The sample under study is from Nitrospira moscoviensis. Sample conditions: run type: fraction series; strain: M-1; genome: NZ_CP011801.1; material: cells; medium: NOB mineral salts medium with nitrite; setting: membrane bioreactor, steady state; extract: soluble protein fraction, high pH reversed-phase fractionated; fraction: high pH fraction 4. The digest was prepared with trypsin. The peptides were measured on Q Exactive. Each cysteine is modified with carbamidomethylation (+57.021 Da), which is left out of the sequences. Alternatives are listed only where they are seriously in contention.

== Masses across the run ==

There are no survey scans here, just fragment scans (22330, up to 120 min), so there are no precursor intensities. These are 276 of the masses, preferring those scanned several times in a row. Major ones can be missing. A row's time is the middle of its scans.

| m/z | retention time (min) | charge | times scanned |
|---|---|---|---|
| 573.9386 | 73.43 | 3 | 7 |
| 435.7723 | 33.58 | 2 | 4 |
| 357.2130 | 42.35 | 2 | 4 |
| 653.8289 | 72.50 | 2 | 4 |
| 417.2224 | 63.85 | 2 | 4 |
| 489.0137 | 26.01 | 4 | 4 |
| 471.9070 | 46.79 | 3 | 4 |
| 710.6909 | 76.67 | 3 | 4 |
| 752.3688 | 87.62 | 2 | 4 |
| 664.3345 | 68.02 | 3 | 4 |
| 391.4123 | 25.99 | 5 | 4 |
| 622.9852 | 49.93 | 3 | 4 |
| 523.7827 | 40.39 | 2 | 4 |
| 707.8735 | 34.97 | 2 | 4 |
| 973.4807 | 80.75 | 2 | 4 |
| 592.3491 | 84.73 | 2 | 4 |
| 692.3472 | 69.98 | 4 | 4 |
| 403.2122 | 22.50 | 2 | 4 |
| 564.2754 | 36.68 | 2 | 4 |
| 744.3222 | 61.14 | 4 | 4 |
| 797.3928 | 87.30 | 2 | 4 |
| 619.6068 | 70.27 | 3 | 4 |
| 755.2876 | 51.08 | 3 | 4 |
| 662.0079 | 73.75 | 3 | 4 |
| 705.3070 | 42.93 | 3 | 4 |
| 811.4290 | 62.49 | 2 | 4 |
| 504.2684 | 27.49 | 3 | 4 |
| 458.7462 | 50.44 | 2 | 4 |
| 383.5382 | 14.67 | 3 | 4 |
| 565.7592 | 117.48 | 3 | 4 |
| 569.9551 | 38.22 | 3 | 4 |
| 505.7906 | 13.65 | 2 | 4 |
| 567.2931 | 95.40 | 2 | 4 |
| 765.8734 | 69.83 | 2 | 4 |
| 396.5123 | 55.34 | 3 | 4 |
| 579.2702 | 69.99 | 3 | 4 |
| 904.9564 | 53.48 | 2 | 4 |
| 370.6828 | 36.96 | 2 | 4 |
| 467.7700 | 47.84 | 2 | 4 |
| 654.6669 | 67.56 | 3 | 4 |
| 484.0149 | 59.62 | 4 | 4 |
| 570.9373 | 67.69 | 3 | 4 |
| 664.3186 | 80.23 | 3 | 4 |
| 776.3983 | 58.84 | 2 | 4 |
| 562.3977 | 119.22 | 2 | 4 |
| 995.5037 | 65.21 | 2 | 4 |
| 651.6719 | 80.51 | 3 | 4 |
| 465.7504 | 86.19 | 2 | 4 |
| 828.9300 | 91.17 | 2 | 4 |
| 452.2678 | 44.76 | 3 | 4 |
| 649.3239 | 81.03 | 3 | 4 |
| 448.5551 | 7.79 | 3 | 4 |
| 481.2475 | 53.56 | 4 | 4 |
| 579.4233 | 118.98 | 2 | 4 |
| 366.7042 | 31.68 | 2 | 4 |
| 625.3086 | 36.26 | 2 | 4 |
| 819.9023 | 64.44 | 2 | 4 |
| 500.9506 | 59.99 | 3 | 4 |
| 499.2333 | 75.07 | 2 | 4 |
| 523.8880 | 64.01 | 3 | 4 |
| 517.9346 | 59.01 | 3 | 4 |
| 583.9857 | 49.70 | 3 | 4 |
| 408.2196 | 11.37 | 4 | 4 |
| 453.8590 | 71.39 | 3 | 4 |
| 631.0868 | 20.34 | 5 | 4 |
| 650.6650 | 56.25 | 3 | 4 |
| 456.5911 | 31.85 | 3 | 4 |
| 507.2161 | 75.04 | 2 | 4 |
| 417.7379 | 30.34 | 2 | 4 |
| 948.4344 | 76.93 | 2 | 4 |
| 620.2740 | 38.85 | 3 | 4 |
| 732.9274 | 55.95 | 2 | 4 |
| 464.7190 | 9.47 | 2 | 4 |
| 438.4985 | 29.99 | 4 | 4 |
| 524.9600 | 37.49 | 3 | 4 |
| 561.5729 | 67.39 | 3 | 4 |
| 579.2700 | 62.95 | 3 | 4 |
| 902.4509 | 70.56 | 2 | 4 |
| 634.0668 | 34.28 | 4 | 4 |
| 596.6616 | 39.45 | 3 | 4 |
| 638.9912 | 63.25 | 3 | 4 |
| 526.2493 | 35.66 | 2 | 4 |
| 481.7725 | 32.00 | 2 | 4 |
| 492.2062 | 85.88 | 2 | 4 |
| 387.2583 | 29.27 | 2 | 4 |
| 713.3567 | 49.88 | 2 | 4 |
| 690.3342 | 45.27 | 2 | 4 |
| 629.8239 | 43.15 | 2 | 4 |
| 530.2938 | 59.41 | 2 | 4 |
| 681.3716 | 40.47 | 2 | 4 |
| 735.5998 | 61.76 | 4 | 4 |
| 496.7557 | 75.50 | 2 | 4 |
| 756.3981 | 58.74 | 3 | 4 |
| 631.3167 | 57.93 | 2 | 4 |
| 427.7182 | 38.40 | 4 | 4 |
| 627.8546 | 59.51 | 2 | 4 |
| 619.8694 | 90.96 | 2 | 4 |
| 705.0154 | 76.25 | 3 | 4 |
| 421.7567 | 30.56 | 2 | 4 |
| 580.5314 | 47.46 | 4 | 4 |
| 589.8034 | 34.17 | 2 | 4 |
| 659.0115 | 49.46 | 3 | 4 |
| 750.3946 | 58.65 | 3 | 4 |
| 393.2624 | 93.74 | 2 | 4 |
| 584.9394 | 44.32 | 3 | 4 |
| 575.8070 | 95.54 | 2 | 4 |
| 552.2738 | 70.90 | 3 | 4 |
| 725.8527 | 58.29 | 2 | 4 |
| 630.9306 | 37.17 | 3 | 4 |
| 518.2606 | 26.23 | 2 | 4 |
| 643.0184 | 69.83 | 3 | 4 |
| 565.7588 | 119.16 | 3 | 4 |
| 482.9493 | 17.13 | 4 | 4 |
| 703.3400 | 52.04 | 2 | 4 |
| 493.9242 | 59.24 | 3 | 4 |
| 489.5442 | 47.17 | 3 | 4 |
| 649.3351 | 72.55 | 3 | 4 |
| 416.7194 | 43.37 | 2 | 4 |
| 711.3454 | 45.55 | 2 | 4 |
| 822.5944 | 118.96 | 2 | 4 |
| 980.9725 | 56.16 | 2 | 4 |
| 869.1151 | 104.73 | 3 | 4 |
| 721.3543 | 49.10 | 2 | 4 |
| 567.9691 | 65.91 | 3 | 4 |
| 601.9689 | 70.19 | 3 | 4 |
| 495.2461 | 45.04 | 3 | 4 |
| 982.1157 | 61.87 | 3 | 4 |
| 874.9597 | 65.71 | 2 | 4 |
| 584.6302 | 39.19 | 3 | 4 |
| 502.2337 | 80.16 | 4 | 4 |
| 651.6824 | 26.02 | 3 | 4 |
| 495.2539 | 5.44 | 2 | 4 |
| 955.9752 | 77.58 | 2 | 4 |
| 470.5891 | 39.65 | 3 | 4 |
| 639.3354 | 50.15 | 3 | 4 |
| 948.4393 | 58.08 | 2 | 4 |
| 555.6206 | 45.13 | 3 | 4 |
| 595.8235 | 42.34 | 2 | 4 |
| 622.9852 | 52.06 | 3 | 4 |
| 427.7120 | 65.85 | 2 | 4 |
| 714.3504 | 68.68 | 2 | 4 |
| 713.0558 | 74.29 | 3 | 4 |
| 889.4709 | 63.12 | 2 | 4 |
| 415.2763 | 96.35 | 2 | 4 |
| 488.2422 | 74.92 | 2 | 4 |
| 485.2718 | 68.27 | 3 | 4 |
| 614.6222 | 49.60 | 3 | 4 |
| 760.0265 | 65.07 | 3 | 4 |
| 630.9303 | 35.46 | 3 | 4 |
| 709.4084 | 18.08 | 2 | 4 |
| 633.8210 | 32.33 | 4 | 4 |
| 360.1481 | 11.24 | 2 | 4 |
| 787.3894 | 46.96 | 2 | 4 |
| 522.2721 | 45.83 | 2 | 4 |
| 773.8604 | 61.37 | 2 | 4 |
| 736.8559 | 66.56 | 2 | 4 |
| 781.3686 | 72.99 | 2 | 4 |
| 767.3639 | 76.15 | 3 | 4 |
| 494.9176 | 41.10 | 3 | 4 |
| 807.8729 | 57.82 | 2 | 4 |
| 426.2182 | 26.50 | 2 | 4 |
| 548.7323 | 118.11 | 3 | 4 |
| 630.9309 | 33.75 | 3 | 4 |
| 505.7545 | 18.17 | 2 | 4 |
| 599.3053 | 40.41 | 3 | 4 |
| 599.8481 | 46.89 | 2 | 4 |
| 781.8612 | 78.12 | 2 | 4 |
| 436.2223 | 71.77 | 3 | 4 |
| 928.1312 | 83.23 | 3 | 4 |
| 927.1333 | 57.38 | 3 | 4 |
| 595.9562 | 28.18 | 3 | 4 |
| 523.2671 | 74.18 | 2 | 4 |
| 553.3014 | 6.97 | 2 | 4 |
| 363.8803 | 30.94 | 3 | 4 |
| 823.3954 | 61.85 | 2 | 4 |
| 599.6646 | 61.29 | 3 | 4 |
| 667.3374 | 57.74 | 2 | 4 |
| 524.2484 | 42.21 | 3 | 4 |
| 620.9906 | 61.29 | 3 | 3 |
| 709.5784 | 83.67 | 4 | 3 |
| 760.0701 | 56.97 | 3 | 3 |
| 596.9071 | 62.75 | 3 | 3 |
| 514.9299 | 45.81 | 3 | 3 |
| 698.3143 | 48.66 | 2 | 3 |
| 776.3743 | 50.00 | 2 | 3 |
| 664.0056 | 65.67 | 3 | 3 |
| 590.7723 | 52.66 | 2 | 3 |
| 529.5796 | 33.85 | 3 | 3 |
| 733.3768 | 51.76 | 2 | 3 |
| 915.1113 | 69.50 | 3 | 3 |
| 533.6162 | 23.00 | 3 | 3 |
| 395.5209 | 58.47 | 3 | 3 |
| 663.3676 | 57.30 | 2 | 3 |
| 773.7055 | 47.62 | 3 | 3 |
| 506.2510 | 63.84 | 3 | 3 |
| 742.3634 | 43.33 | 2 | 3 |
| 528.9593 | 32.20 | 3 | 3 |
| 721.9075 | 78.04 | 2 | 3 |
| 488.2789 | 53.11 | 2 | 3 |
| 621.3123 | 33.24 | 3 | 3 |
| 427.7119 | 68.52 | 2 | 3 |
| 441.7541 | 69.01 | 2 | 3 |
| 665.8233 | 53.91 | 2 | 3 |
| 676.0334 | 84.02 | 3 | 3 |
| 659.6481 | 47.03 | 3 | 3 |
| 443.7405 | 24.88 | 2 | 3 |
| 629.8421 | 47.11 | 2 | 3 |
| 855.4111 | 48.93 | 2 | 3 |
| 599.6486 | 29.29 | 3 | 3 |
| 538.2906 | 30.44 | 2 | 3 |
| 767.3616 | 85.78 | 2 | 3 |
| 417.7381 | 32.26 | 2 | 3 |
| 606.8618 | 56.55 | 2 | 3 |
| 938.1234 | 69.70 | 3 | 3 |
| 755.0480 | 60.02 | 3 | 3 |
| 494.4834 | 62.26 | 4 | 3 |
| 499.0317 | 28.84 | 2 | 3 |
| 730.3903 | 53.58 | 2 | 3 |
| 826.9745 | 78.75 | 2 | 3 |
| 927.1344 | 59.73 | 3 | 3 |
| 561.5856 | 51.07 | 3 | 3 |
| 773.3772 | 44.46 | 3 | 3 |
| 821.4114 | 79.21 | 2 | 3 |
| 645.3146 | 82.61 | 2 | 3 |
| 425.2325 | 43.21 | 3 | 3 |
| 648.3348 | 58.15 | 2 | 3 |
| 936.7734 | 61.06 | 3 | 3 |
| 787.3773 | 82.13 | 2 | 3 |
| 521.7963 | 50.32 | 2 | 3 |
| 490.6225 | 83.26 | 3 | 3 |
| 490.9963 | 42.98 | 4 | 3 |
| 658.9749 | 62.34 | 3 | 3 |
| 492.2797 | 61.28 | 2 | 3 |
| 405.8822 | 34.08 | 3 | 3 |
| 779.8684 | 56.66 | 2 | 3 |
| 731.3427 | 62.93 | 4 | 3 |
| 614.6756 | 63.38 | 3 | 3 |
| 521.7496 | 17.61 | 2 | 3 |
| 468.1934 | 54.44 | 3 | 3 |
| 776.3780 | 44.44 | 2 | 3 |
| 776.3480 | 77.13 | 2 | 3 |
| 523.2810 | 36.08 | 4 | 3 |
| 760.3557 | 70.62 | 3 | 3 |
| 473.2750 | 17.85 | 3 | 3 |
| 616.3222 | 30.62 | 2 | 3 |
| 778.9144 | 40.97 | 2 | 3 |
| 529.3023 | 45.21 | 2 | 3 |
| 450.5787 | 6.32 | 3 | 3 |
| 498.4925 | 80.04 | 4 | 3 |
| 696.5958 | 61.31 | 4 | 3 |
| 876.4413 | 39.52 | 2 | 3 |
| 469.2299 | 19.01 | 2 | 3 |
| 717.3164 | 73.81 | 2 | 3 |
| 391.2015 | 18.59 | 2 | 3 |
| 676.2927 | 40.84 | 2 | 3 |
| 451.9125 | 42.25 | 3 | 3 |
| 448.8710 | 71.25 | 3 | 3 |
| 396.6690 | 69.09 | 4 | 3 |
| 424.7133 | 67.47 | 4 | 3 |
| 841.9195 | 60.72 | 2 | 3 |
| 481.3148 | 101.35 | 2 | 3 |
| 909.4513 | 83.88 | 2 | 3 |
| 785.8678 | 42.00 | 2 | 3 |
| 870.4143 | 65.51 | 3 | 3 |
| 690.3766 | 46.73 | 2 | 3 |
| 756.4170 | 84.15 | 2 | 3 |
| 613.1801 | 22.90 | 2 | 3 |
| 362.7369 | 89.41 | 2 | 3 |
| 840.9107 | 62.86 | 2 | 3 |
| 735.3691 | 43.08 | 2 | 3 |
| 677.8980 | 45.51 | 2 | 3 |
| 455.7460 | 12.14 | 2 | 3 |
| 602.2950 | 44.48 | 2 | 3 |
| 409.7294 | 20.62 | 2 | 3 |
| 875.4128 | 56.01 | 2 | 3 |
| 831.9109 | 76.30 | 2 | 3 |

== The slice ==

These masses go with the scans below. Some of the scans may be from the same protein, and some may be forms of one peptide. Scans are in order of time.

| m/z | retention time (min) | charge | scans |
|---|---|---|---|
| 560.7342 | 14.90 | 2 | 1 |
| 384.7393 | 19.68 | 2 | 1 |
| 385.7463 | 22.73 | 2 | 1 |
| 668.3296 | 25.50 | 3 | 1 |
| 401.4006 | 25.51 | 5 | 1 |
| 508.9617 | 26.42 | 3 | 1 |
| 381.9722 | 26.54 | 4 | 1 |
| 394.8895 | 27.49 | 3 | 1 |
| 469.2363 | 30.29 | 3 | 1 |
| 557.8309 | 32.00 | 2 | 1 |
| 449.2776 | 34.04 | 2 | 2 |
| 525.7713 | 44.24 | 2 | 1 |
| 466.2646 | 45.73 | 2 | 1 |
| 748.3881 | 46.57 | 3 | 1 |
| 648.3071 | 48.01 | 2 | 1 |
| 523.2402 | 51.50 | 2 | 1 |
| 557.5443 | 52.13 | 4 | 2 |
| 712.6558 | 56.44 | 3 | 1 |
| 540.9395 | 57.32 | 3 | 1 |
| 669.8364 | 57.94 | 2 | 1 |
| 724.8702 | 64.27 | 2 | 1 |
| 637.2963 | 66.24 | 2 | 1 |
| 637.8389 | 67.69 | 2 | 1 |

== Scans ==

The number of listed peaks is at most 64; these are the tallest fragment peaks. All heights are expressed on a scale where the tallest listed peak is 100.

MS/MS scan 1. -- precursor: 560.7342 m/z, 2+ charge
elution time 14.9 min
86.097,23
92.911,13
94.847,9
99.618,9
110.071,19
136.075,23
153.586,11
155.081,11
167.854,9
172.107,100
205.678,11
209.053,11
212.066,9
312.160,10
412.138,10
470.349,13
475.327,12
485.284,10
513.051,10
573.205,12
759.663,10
Possible peptides: unassigned

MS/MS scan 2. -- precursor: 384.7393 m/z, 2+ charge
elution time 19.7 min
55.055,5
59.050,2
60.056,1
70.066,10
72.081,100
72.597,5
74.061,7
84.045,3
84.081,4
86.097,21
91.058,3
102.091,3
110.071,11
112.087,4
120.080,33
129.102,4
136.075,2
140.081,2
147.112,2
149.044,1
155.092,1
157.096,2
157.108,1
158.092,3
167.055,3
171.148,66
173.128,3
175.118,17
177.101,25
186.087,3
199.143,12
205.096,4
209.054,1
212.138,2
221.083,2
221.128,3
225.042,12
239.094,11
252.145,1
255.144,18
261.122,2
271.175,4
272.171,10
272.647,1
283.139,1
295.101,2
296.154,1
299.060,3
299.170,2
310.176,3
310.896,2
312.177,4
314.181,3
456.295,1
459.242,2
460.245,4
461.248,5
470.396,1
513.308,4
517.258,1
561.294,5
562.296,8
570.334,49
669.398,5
Possible peptides:
1) VVGGAIPR (0.99)
Source protein: Elongation factor G (fusA, A0A0K2GC98)
Marked peaks:
- 72.081: V immonium
- 171.148: a2+
- 570.334: y6+
- 86.097: L/I immonium
- 255.144: y2-NH3+
- 175.118: y1+
- 199.143: b2+
- 272.171: y2+
- 70.066: P immonium
- 669.398: y7+
- 513.308: y5+
- 129.102: internal VG-CO
- 112.087: R-NH3 immonium
- 186.087: internal GGA
- 158.092: y1-NH3+
- 157.096: internal VG
- 299.170: internal GGAI
- 456.295: y4+
- 157.108: y1-H2O+

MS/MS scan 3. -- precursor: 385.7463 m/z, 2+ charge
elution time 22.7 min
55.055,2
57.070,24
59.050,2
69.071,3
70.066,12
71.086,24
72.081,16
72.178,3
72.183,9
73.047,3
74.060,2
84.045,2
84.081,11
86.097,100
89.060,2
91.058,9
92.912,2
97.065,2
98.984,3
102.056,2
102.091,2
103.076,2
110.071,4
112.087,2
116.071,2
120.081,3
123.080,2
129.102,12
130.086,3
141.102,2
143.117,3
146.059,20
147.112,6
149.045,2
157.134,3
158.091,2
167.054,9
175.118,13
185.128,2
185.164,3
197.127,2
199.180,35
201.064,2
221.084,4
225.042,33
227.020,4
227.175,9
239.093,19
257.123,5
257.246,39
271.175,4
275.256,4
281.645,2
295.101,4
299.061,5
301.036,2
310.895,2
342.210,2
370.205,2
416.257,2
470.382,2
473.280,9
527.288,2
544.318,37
Possible peptides:
1) LIAGGAIR (0.98)
Source protein: Putative 2-deoxycytidine 5-triphosphate deaminase (NITMOv2_4080, A0A0K2GHY9)
Marked peaks:
- 86.097: L/I immonium
- 544.318: y6+
- 199.180: a2+
- 175.118: y1+
- 227.175: b2+
- 473.280: y5+
- 257.123: internal AGGA
- 271.175: y2-NH3+
- 416.257: y4+
- 527.288: y6-NH3+
- 342.210: y3-NH3+
- 112.087: R-NH3 immonium
- 158.091: y1-NH3+

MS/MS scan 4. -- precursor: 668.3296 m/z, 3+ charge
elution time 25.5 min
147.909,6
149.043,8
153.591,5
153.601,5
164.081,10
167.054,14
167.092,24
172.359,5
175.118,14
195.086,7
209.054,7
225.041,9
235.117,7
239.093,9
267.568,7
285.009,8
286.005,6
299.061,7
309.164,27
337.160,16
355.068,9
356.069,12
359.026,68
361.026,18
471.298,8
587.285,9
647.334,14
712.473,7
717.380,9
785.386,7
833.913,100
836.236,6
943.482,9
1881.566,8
Possible peptides:
1) AAGHPFEGRHPETGEVGVR (0.90)
Source protein: Elongation factor G (fusA, A0A0K2GC98)
Marked peaks:
- 833.913: y15++
- 309.164: a4+
- 337.160: b4+
- 647.334: y12++
- 175.118: y1+
- 943.482: y9+
- 717.380: y7+
- 785.386: y14++

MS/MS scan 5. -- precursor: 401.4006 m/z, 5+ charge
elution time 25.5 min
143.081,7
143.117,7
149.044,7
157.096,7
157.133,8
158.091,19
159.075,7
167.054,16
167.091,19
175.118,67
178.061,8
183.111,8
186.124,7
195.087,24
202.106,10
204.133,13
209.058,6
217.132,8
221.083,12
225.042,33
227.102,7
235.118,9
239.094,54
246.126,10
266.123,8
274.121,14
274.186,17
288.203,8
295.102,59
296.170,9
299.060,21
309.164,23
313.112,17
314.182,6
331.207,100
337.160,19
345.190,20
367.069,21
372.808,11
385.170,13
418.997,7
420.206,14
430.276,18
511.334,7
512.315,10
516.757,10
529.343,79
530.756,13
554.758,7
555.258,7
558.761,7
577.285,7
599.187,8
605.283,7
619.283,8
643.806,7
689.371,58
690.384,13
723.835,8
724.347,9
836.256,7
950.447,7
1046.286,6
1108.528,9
Possible peptides:
1) AAGHPFEGRHPETGEVGVR (0.90)
Source protein: Elongation factor G (fusA, A0A0K2GC98)
Marked peaks:
- 331.207: y3+
- 175.118: y1+
- 309.164: a4+
- 158.091: y1-NH3+
- 337.160: b4+
- 430.276: y4+
- 274.186: y2+
- 385.170: internal PETG
- 530.756: b10++
- 724.347: internal PFEGRH
- 266.123: internal AGH
- 143.081: b2+
- 643.806: b12++
- 314.182: y3-NH3+

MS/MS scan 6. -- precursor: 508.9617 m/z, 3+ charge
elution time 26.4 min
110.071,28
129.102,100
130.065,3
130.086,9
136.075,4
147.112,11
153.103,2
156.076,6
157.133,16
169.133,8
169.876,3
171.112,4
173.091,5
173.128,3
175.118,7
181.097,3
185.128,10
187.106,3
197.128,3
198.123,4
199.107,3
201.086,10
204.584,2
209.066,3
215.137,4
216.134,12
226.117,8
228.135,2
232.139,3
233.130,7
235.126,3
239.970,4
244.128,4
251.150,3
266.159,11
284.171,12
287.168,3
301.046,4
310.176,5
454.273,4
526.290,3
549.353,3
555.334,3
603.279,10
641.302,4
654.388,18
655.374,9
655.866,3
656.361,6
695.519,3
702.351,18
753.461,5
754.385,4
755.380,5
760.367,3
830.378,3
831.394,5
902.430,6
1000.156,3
Possible peptides:
1) SKAEIDKVSLGLHK (0.99)
Source protein: Elongation factor G (fusA, A0A0K2GC98)
Marked peaks:
- 129.102: y1-H2O+
- 110.071: H immonium
- 654.388: y6+
- 284.171: y2+
- 216.134: b2+
- 266.159: y2-H2O+
- 147.112: y1+
- 655.374: y12++
- 130.086: y1-NH3+
- 755.380: b7-NH3+
- 753.461: y7+
- 454.273: y4+
- 198.123: b2-H2O+
- 555.334: y10++
- 199.107: b2-NH3+
- 287.168: b3+

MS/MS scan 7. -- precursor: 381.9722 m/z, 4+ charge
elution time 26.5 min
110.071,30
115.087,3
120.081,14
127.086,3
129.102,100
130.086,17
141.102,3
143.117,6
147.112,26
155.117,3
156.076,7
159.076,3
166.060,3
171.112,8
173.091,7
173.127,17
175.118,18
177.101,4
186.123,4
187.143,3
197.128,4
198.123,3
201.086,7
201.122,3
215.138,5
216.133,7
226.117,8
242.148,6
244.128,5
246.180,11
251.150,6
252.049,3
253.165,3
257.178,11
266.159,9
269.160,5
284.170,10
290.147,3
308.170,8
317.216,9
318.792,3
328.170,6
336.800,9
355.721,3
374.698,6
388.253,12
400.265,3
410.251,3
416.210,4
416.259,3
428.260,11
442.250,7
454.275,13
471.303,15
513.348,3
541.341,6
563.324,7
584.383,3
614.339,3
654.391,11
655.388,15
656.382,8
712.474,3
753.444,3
Same neutral mass as scan 6, in a different charge state and at about the same time. Recurring here: that scan's b2+, y1+, y2+, y4+ and y6+.
Possible peptides:
1) SKAEIDKVSLGLHK (0.90)
Source protein: Elongation factor G (fusA, A0A0K2GC98)
Marked peaks:
- 129.102: y1-H2O+
- 110.071: H immonium
- 147.112: y1+
- 130.086: y1-NH3+
- 454.275: y4+
- 654.391: y6+
- 284.170: y2+
- 266.159: y2-H2O+
- 308.170: internal GLH
- 216.133: b2+
- 269.160: b3-H2O+
- 416.210: b4+
- 198.123: b2-H2O+
Likely co-fragmented peptide: LRGTLNVAAVK/3 at m/z 381.24, with y2+ 246.180, y3+ 317.216, y4+ 388.253, b4+ 428.260, b5+ 541.341, b6+ 655.388

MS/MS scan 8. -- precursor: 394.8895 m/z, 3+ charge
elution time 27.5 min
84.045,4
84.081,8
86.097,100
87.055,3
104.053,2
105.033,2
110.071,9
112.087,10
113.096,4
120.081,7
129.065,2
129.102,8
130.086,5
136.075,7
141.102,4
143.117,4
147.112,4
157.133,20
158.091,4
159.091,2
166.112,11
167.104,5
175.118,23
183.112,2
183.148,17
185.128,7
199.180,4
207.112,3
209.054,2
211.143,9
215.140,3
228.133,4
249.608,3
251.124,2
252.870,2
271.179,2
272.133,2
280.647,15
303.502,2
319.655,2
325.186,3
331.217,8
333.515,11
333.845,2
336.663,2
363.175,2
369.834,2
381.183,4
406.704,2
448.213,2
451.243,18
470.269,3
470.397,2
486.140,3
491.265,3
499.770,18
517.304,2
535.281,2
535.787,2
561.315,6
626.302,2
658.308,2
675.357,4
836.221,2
Possible peptides:
1) LAPLLDNDRR (0.99)
Source protein: maltose alpha-D-glucosyltransferase (treS, A0A0K2GH45)
Marked peaks:
- 86.097: L/I immonium
- 175.118: y1+
- 157.133: a2+
- 499.770: y8++
- 451.243: y7++
- 183.148: internal PL-CO
- 280.647: y4++
- 166.112: y2++
- 333.515: y8+++
- 112.087: R-NH3 immonium
- 211.143: internal PL
- 331.217: y2+
- 185.128: b2+
- 158.091: y1-NH3+
- 87.055: N immonium
- 272.133: y4-NH3++

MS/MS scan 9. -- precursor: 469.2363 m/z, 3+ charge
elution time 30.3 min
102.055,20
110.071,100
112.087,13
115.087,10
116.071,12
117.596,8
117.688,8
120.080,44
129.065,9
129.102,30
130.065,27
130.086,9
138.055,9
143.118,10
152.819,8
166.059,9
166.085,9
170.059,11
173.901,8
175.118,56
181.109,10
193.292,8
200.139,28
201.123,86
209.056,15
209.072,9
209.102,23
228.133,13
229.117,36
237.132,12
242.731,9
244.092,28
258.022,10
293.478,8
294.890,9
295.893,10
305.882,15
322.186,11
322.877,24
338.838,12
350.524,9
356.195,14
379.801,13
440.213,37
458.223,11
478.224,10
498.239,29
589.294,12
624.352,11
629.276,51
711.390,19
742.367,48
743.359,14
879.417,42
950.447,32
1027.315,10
Possible peptides:
1) VENIAHLMGHER (0.99)
Source protein: UDP-glucuronate decarboxylase (Uxs, A0A0K2GFL2)
Marked peaks:
- 110.071: H immonium
- 201.123: a2+
- 175.118: y1+
- 629.276: y5+
- 742.367: y6+
- 879.417: y7+
- 440.213: y7++
- 229.117: b2+
- 950.447: y8+
- 498.239: y4+
- 244.092: internal EN
- 200.139: internal NI-CO
- 209.102: internal AH
- 102.055: E immonium
- 112.087: R-NH3 immonium
- 228.133: internal NI
- 589.294: y10++
- 322.186: internal IAH
- 181.109: internal AH-CO

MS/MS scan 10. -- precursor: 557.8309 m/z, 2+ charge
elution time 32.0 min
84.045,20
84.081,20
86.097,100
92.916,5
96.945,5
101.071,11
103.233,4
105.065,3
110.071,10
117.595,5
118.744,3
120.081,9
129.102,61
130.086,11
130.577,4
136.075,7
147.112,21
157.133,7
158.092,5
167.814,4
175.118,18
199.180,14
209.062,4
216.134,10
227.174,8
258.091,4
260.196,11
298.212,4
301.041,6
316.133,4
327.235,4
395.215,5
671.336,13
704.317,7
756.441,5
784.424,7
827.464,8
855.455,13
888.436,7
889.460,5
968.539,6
Possible peptides:
1) NREGLTLALK (0.90)
Source protein: succinate dehydrogenase (sdhA, A0A0K2GJI6)
Marked peaks:
- 86.097: L/I immonium
- 129.102: y1-H2O+
- 147.112: y1+
- 84.045: E-H2O immonium
- 84.081: K-NH3 immonium
- 855.455: b8+
- 671.336: b6+
- 130.086: y1-NH3+
- 260.196: y2+
- 827.464: y8-NH3+
- 784.424: b7+
- 968.539: b9+

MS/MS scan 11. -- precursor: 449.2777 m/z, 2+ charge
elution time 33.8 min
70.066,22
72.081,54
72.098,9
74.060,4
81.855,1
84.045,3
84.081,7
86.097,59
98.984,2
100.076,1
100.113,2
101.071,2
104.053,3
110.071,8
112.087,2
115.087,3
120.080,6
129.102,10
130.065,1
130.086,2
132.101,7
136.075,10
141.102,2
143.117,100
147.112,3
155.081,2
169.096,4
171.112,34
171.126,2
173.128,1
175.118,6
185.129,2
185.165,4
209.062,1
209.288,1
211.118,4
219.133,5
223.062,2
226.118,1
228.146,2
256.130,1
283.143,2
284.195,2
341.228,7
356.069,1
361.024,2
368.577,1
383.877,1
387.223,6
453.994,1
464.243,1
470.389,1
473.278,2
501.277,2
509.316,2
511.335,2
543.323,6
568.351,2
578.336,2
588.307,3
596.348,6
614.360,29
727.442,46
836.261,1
Possible peptides:
1) AVLARPASI (0.99)
Source protein: UDP-glucuronate decarboxylase (Uxs, A0A0K2GFL2)
Marked peaks:
- 143.117: a2+
- 86.097: L/I immonium
- 72.081: V immonium
- 727.442: y7+
- 171.112: b2+
- 614.360: y6+
- 70.066: P immonium
- 341.228: internal LAR
- 132.101: y1+
- 543.323: y5+
- 387.223: y4+
- 596.348: y6-H2O+
- 219.133: y2+
- 169.096: internal PA
- 141.102: internal PA-CO
- 112.087: R-NH3 immonium
- 511.335: b5+
- 284.195: b3+
- 185.129: internal LA
- 228.146: internal AR
- 256.130: internal PAS

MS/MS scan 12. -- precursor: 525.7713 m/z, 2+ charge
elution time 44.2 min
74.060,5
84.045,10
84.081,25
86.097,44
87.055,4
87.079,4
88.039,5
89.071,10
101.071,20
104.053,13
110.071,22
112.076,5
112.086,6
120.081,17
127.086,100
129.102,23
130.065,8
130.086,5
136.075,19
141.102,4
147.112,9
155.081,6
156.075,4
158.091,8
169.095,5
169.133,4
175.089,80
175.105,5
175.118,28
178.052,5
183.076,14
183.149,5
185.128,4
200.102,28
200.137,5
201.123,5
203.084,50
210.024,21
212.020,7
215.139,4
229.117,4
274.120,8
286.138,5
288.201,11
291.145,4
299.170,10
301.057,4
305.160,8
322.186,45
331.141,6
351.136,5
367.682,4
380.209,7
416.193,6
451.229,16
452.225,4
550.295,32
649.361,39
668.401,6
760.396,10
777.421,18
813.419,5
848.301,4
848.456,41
Possible peptides:
1) AMAQVVEFR (0.99)
Source protein: Octaprenyl-diphosphate synthase (ispB, A0A0K2GGN4)
Marked peaks:
- 175.089: a2+
- 203.084: b2+
- 322.186: y2+
- 848.456: y7+
- 649.361: y5+
- 550.295: y4+
- 175.118: y1+
- 200.102: internal AQ
- 101.071: Q immonium
- 777.421: y6+
- 120.081: F immonium
- 451.229: y3+
- 104.053: M immonium
- 84.045: E-H2O immonium
- 760.396: y6-NH3+
- 299.170: internal AQV
- 158.091: y1-NH3+
- 274.120: b3+
- 305.160: y2-NH3+
- 380.209: y6-H2O++
- 112.086: R-NH3 immonium
- 331.141: internal MAQ
- 201.123: internal VE-CO
- 229.117: internal VE

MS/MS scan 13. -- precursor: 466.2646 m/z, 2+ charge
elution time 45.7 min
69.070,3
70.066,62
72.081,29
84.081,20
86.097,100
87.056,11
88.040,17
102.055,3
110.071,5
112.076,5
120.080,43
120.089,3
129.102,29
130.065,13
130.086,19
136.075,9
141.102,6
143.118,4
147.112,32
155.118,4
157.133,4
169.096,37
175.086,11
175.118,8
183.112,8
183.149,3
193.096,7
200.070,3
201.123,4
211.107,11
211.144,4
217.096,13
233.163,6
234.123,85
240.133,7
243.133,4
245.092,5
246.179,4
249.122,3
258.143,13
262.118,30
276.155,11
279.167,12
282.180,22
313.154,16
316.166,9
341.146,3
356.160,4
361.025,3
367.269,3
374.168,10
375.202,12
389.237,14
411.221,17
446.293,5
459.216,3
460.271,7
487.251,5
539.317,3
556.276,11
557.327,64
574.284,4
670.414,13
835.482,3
Possible peptides:
1) NFIPAIEK (0.99)
Source protein: Elongation factor G (fusA, A0A0K2GC98)
Marked peaks:
- 86.097: L/I immonium
- 234.123: a2+
- 557.327: y5+
- 70.066: P immonium
- 120.080: F immonium
- 169.096: internal PA
- 147.112: y1+
- 262.118: b2+
- 129.102: y1-H2O+
- 282.180: internal IPA
- 84.081: K-NH3 immonium
- 130.086: y1-NH3+
- 411.221: internal PAIE
- 389.237: y3+
- 258.143: y2-H2O+
- 670.414: y6+
- 279.167: y5++
- 375.202: b3+
- 276.155: y2+
- 87.056: a1+
- 460.271: y4+
- 141.102: internal PA-CO
- 245.092: b2-NH3+
- 211.144: internal IP
- 243.133: internal IE
- 539.317: y5-H2O+
- 183.149: internal IP-CO
- 102.055: E immonium

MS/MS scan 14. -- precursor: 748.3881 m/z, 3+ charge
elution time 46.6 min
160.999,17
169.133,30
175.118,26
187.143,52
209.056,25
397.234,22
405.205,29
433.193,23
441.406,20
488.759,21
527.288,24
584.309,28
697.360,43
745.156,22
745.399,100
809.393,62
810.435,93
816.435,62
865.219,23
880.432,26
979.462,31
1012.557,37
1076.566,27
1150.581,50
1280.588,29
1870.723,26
Possible peptides:
1) SNRPELIKDNPVAPQM(+15.99)YVR (0.90)
Source protein: Uncharacterized protein (NITMOv2_2214, A0A0K2GCE6)
Marked peaks:
- 745.399: y6-CH4SO+
- 810.435: b7+
- 816.435: y7-CH4SO+
- 809.393: y6+
- 1150.581: b10-NH3+
- 697.360: b6+
- 1012.557: y9-CH4SO+
- 405.205: y6++
- 584.309: b10++
- 1076.566: y9+
- 175.118: y1+
- 880.432: y7+
- 527.288: b9++

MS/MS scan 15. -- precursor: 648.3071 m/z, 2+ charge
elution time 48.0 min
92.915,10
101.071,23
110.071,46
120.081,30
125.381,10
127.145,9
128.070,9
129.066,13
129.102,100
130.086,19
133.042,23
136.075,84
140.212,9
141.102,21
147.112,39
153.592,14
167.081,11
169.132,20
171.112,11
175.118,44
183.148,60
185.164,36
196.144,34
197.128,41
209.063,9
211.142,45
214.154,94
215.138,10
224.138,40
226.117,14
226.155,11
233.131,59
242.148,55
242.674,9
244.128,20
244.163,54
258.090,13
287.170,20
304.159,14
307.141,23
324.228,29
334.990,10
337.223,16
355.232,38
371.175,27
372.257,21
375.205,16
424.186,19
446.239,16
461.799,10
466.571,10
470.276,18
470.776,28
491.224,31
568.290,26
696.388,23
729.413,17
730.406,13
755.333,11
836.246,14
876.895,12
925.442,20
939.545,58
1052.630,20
Possible peptides:
1) CPLGLTYPSCK (0.99)
Source protein: Adenosylmethionine-8-amino-7-oxononanoate aminotransferase (bioA, A0A0K2GFS8)
Marked peaks:
- 129.102: y1-H2O+
- 136.075: Y immonium
- 147.112: y1+
- 491.224: y4+
- 371.175: b3+
- 568.290: y10++
- 133.042: a1+
- 307.141: y2+
- 925.442: y8+
- 130.086: y1-NH3+
- 258.090: b2+
- 755.333: y6+
Likely co-fragmented peptide: QLLPLIEDKPK/2 at m/z 647.39, with b2+ 242.148, y2+ 244.163, b3+ 355.232, y3+ 372.257, y6+ 729.413, y8+ 939.545, y9+ 1052.630

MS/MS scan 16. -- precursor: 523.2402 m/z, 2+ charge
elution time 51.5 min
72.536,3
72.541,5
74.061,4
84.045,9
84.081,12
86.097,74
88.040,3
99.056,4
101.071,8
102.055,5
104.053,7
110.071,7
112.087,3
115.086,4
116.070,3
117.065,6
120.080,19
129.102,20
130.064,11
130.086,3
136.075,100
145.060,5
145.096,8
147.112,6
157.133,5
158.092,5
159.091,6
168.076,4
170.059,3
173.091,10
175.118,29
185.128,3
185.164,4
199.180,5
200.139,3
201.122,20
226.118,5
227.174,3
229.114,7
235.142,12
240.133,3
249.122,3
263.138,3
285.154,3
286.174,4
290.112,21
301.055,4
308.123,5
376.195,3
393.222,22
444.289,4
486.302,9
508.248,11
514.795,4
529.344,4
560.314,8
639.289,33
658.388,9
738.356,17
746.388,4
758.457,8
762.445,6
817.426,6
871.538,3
Possible peptides:
1) GSYVMDFAR (0.99)
Source protein: Elongation factor G (fusA, A0A0K2GC98)
Marked peaks:
- 136.075: Y immonium
- 639.289: y5+
- 175.118: y1+
- 393.222: y3+
- 290.112: b3-H2O+
- 120.080: F immonium
- 738.356: y6+
- 235.142: internal YV-CO
- 508.248: y4+
- 104.053: M immonium
- 117.065: a2+
- 308.123: b3+
- 158.092: y1-NH3+
- 145.060: b2+
- 263.138: internal YV
- 376.195: y3-NH3+
- 112.087: R-NH3 immonium
- 88.040: D immonium

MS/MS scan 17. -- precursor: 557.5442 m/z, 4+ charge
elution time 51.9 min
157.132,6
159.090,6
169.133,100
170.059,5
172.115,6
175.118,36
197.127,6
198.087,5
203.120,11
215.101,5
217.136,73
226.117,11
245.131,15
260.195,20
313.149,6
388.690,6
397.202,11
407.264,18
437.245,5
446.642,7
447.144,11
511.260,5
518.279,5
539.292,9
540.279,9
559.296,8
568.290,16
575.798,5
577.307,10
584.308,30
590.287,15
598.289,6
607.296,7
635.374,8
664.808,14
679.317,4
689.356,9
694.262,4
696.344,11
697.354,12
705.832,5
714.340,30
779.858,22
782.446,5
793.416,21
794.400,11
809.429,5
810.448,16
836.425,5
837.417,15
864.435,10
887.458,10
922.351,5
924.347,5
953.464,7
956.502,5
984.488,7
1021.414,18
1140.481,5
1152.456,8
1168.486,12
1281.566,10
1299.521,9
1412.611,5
Relative to scan 14, this peptide measures about 15.99 Da lighter. Shared peaks include scan 14's b6+, b7+, b10++ and y1+. Moved by the same mass, divided by the ion's charge: scan 14's y6+ to 793.416, y6++ to 397.202, y7+ to 864.435.
Possible peptides:
1) SNRPELIKDNPVAPQMYVR (0.99)
Source protein: Uncharacterized protein (NITMOv2_2214, A0A0K2GCE6)
Marked peaks:
- 175.118: y1+
- 584.308: b10++
- 793.416: y6+
- 810.448: b7+
- 568.290: y4+
- 697.354: b6+
- 397.202: y6++
- 696.344: y5+
- 864.435: y7+
- 887.458: b16-NH3++
- 388.690: y6-NH3++
- 437.245: y3+
- 575.798: b10-NH3++
- 518.279: b9-H2O++
- 782.446: a7+
- 679.317: y5-NH3+

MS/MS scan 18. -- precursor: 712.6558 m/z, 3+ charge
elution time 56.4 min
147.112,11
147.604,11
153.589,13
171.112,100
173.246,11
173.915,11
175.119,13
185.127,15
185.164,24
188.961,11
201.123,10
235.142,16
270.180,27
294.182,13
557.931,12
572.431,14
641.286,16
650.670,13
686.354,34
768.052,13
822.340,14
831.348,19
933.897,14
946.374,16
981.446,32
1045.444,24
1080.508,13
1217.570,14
Possible peptides:
1) VAVYDGSYHVVDSSEM(+15.99)SFK (0.90)
Source protein: Elongation factor G (fusA, A0A0K2GC98)
Marked peaks:
- 171.112: b2+
- 981.446: y9-CH4SO+
- 270.180: b3+
- 1045.444: y9+
- 831.348: y7+
- 641.286: y11++
- 946.374: y8+
- 933.897: y16++
- 1217.570: y11-CH4SO+
- 294.182: y2+
- 147.112: y1+

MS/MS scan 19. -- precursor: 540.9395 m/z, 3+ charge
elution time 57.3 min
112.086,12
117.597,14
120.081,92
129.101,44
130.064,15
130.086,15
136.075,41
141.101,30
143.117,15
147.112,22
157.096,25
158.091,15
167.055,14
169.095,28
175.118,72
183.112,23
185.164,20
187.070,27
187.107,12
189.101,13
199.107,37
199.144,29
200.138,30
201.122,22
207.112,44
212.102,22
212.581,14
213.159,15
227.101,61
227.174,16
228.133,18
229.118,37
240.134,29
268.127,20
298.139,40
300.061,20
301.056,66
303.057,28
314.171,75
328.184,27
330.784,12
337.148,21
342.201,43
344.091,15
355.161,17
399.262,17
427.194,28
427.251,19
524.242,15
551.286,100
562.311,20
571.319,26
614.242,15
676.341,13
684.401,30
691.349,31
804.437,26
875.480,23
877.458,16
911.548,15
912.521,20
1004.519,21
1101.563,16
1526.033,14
Possible peptides:
1) EGVSFPEALEVCRK (0.99)
Source protein: Elongation factor G (fusA, A0A0K2GC98)
Marked peaks:
- 551.286: y9++
- 120.081: F immonium
- 314.171: internal EAL
- 129.101: y1-H2O+
- 342.201: internal LEV
- 298.139: internal PEA
- 691.349: y5+
- 187.070: b2+
- 804.437: y6+
- 875.480: y7+
- 147.112: y1+
- 1004.519: y8+
- 562.311: y4+
- 268.127: b3-H2O+
- 355.161: b4-H2O+
- 1101.563: y9+
- 130.086: y1-NH3+
- 112.086: R-NH3 immonium

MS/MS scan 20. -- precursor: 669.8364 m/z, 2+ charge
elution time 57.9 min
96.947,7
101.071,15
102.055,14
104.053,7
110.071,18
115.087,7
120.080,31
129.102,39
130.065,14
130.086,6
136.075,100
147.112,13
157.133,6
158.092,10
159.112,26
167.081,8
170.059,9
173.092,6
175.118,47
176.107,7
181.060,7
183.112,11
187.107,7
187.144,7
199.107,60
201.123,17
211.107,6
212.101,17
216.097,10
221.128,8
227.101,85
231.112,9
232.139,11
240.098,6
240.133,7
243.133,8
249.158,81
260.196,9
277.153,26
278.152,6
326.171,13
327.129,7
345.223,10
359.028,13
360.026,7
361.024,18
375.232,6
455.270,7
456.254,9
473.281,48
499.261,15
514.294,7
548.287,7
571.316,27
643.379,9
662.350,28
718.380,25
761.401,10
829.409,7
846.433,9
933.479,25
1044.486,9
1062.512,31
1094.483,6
Possible peptides:
1) YLESQFGPLER (0.99)
Source protein: Lipoprotein (NITMOv2_0600, A0A0K2G7T7)
Marked peaks:
- 136.075: Y immonium
- 249.158: a2+
- 175.118: y1+
- 120.080: F immonium
- 1062.512: y9+
- 571.316: y5+
- 277.153: b2+
- 933.479: y8+
- 718.380: y6+
- 101.071: Q immonium
- 102.055: E immonium
- 158.092: y1-NH3+
- 1044.486: y9-H2O+
- 846.433: y7+
- 829.409: y7-NH3+
- 514.294: y4+

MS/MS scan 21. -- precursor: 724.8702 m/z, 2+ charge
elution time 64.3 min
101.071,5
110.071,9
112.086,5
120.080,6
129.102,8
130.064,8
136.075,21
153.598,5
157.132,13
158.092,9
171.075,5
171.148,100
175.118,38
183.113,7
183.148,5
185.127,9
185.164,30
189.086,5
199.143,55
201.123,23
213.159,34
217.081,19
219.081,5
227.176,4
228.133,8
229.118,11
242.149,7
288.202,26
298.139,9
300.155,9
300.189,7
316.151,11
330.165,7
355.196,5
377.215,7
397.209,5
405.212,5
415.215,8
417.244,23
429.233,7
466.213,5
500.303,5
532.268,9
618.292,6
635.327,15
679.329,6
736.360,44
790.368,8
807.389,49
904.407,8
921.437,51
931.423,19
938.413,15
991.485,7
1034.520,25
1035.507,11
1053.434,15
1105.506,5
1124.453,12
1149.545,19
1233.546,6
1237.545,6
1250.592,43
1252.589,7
Possible peptides:
1) VVTDLNAGFDEIR (0.99)
Source protein: Putative 2-deoxycytidine 5-triphosphate deaminase (NITMOv2_4080, A0A0K2GHY9)
Marked peaks:
- 171.148: a2+
- 199.143: b2+
- 921.437: y8+
- 807.389: y7+
- 736.360: y6+
- 1250.592: y11+
- 175.118: y1+
- 288.202: y2+
- 1034.520: y9+
- 201.123: internal VT
- 417.244: y3+
- 1149.545: y10+
- 217.081: internal TD
- 229.118: internal DL
- 316.151: internal VTD
- 532.268: y4+
- 158.092: y1-NH3+
- 298.139: internal VTD-H2O
- 790.368: y7-NH3+
- 415.215: b4+
- 904.407: y8-NH3+
- 228.133: internal LN
- 330.165: internal TDL
- 429.233: internal VTDL
- 183.113: internal VT-H2O
- 300.189: b3+
- 679.329: y5+
- 120.080: F immonium
- 189.086: internal TD-CO
- 397.209: b4-H2O+
- 112.086: R-NH3 immonium

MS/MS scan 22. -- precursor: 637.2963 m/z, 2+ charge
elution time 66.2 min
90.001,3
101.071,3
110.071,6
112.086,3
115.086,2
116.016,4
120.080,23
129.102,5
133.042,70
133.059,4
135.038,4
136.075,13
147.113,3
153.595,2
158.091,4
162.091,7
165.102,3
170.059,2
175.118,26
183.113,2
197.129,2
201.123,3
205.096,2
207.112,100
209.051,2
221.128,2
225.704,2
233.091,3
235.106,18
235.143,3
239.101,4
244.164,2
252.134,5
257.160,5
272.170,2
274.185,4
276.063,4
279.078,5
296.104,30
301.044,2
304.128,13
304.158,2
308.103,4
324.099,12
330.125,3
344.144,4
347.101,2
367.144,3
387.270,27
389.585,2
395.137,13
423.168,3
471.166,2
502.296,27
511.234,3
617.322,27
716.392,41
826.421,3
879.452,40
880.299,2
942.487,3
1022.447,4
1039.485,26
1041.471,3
Possible peptides:
1) SFCYVDDLVR (0.99)
Source protein: UDP-glucuronate decarboxylase (Uxs, A0A0K2GFL2)
Marked peaks:
- 207.112: a2+
- 133.042: C(cam) immonium
- 716.392: y6+
- 879.452: y7+
- 296.104: internal CY-CO
- 502.296: y4+
- 387.270: y3+
- 617.322: y5+
- 175.118: y1+
- 1039.485: y8+
- 120.080: F immonium
- 235.106: b2+
- 136.075: Y immonium
- 395.137: b3+
- 324.099: internal CY
- 257.160: y2-NH3+
- 344.144: internal DDL
- 158.091: y1-NH3+
- 308.103: internal FC
- 274.185: y2+
- 423.168: internal CYV
- 112.086: R-NH3 immonium
- 330.125: internal VDD
- 367.144: a3+
- 471.166: internal FCY

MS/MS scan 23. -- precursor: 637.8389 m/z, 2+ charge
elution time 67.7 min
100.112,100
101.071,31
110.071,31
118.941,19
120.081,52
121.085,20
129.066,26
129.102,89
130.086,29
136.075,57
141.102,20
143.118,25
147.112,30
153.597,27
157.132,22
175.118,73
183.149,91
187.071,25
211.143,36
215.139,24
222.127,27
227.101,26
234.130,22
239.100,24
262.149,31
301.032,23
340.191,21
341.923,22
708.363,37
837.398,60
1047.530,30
Possible peptides:
1) GAVPIELFGESR (0.99)
Source protein: maltose alpha-D-glucosyltransferase (treS, A0A0K2GH45)
Marked peaks:
- 175.118: y1+
- 837.398: y7+
- 120.081: F immonium
- 708.363: y6+
- 101.071: a2+
- 262.149: y2+
- 1047.530: y9+
- 129.066: b2+

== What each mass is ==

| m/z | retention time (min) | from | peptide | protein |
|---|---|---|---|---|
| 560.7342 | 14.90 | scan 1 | no label | - |
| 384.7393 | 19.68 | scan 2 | VVGGAIPR | fusA |
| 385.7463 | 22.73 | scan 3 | LIAGGAIR | Putative 2-deoxycytidine 5-triphosphate deaminase (A0A0K2GHY9) |
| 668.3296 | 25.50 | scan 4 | AAGHPFEGRHPETGEVGVR | fusA |
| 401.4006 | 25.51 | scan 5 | AAGHPFEGRHPETGEVGVR | fusA |
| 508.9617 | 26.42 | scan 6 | SKAEIDKVSLGLHK | fusA |
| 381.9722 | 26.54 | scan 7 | SKAEIDKVSLGLHK | fusA |
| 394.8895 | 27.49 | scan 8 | LAPLLDNDRR | treS |
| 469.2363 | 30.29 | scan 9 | VENIAHLMGHER | Uxs |
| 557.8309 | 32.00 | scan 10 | NREGLTLALK | sdhA |
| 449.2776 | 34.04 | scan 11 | AVLARPASI | Uxs |
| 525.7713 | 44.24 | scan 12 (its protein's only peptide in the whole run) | AMAQVVEFR | ispB (rests on one peptide) |
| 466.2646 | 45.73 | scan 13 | NFIPAIEK | fusA |
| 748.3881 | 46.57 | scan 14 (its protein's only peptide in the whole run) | SNRPELIKDNPVAPQM(+15.99)YVR | Uncharacterized protein (A0A0K2GCE6) (rests on one peptide) |
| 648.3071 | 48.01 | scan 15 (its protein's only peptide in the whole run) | CPLGLTYPSCK | bioA (rests on one peptide) |
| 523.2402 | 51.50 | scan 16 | GSYVMDFAR | fusA |
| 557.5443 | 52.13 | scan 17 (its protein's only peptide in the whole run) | SNRPELIKDNPVAPQMYVR | Uncharacterized protein (A0A0K2GCE6) (rests on one peptide) |
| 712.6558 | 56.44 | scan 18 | VAVYDGSYHVVDSSEM(+15.99)SFK | fusA |
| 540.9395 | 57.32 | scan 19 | EGVSFPEALEVCRK | fusA |
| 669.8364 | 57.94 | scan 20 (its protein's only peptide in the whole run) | YLESQFGPLER | Lipoprotein (A0A0K2G7T7) (rests on one peptide) |
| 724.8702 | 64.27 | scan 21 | VVTDLNAGFDEIR | Putative 2-deoxycytidine 5-triphosphate deaminase (A0A0K2GHY9) |
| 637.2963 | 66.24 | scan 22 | SFCYVDDLVR | Uxs |
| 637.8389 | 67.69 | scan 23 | GAVPIELFGESR | treS |

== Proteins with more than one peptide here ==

- Scans 2, 4, 5, 6, 7, 13, 16, 18 and 19: 7 peptides of Elongation factor G (fusA, A0A0K2GC98). These scans cover residues 139-152, 283-301, 416-429, 528-543, 564-582 and 666-674 of its 700 residues.
- Scans 3 and 21: 2 peptides of Putative 2-deoxycytidine 5-triphosphate deaminase (NITMOv2_4080, A0A0K2GHY9). These scans cover residues 18-25 and 128-140 of its 384 residues.
- Scans 8 and 23: 2 peptides of maltose alpha-D-glucosyltransferase (treS, A0A0K2GH45). These scans cover residues 346-355 and 508-519 of its 559 residues.
- Scans 9, 11 and 22: 3 peptides of UDP-glucuronate decarboxylase (Uxs, A0A0K2GFL2). These scans cover residues 38-49, 212-221 and 331-339 of its 339 residues.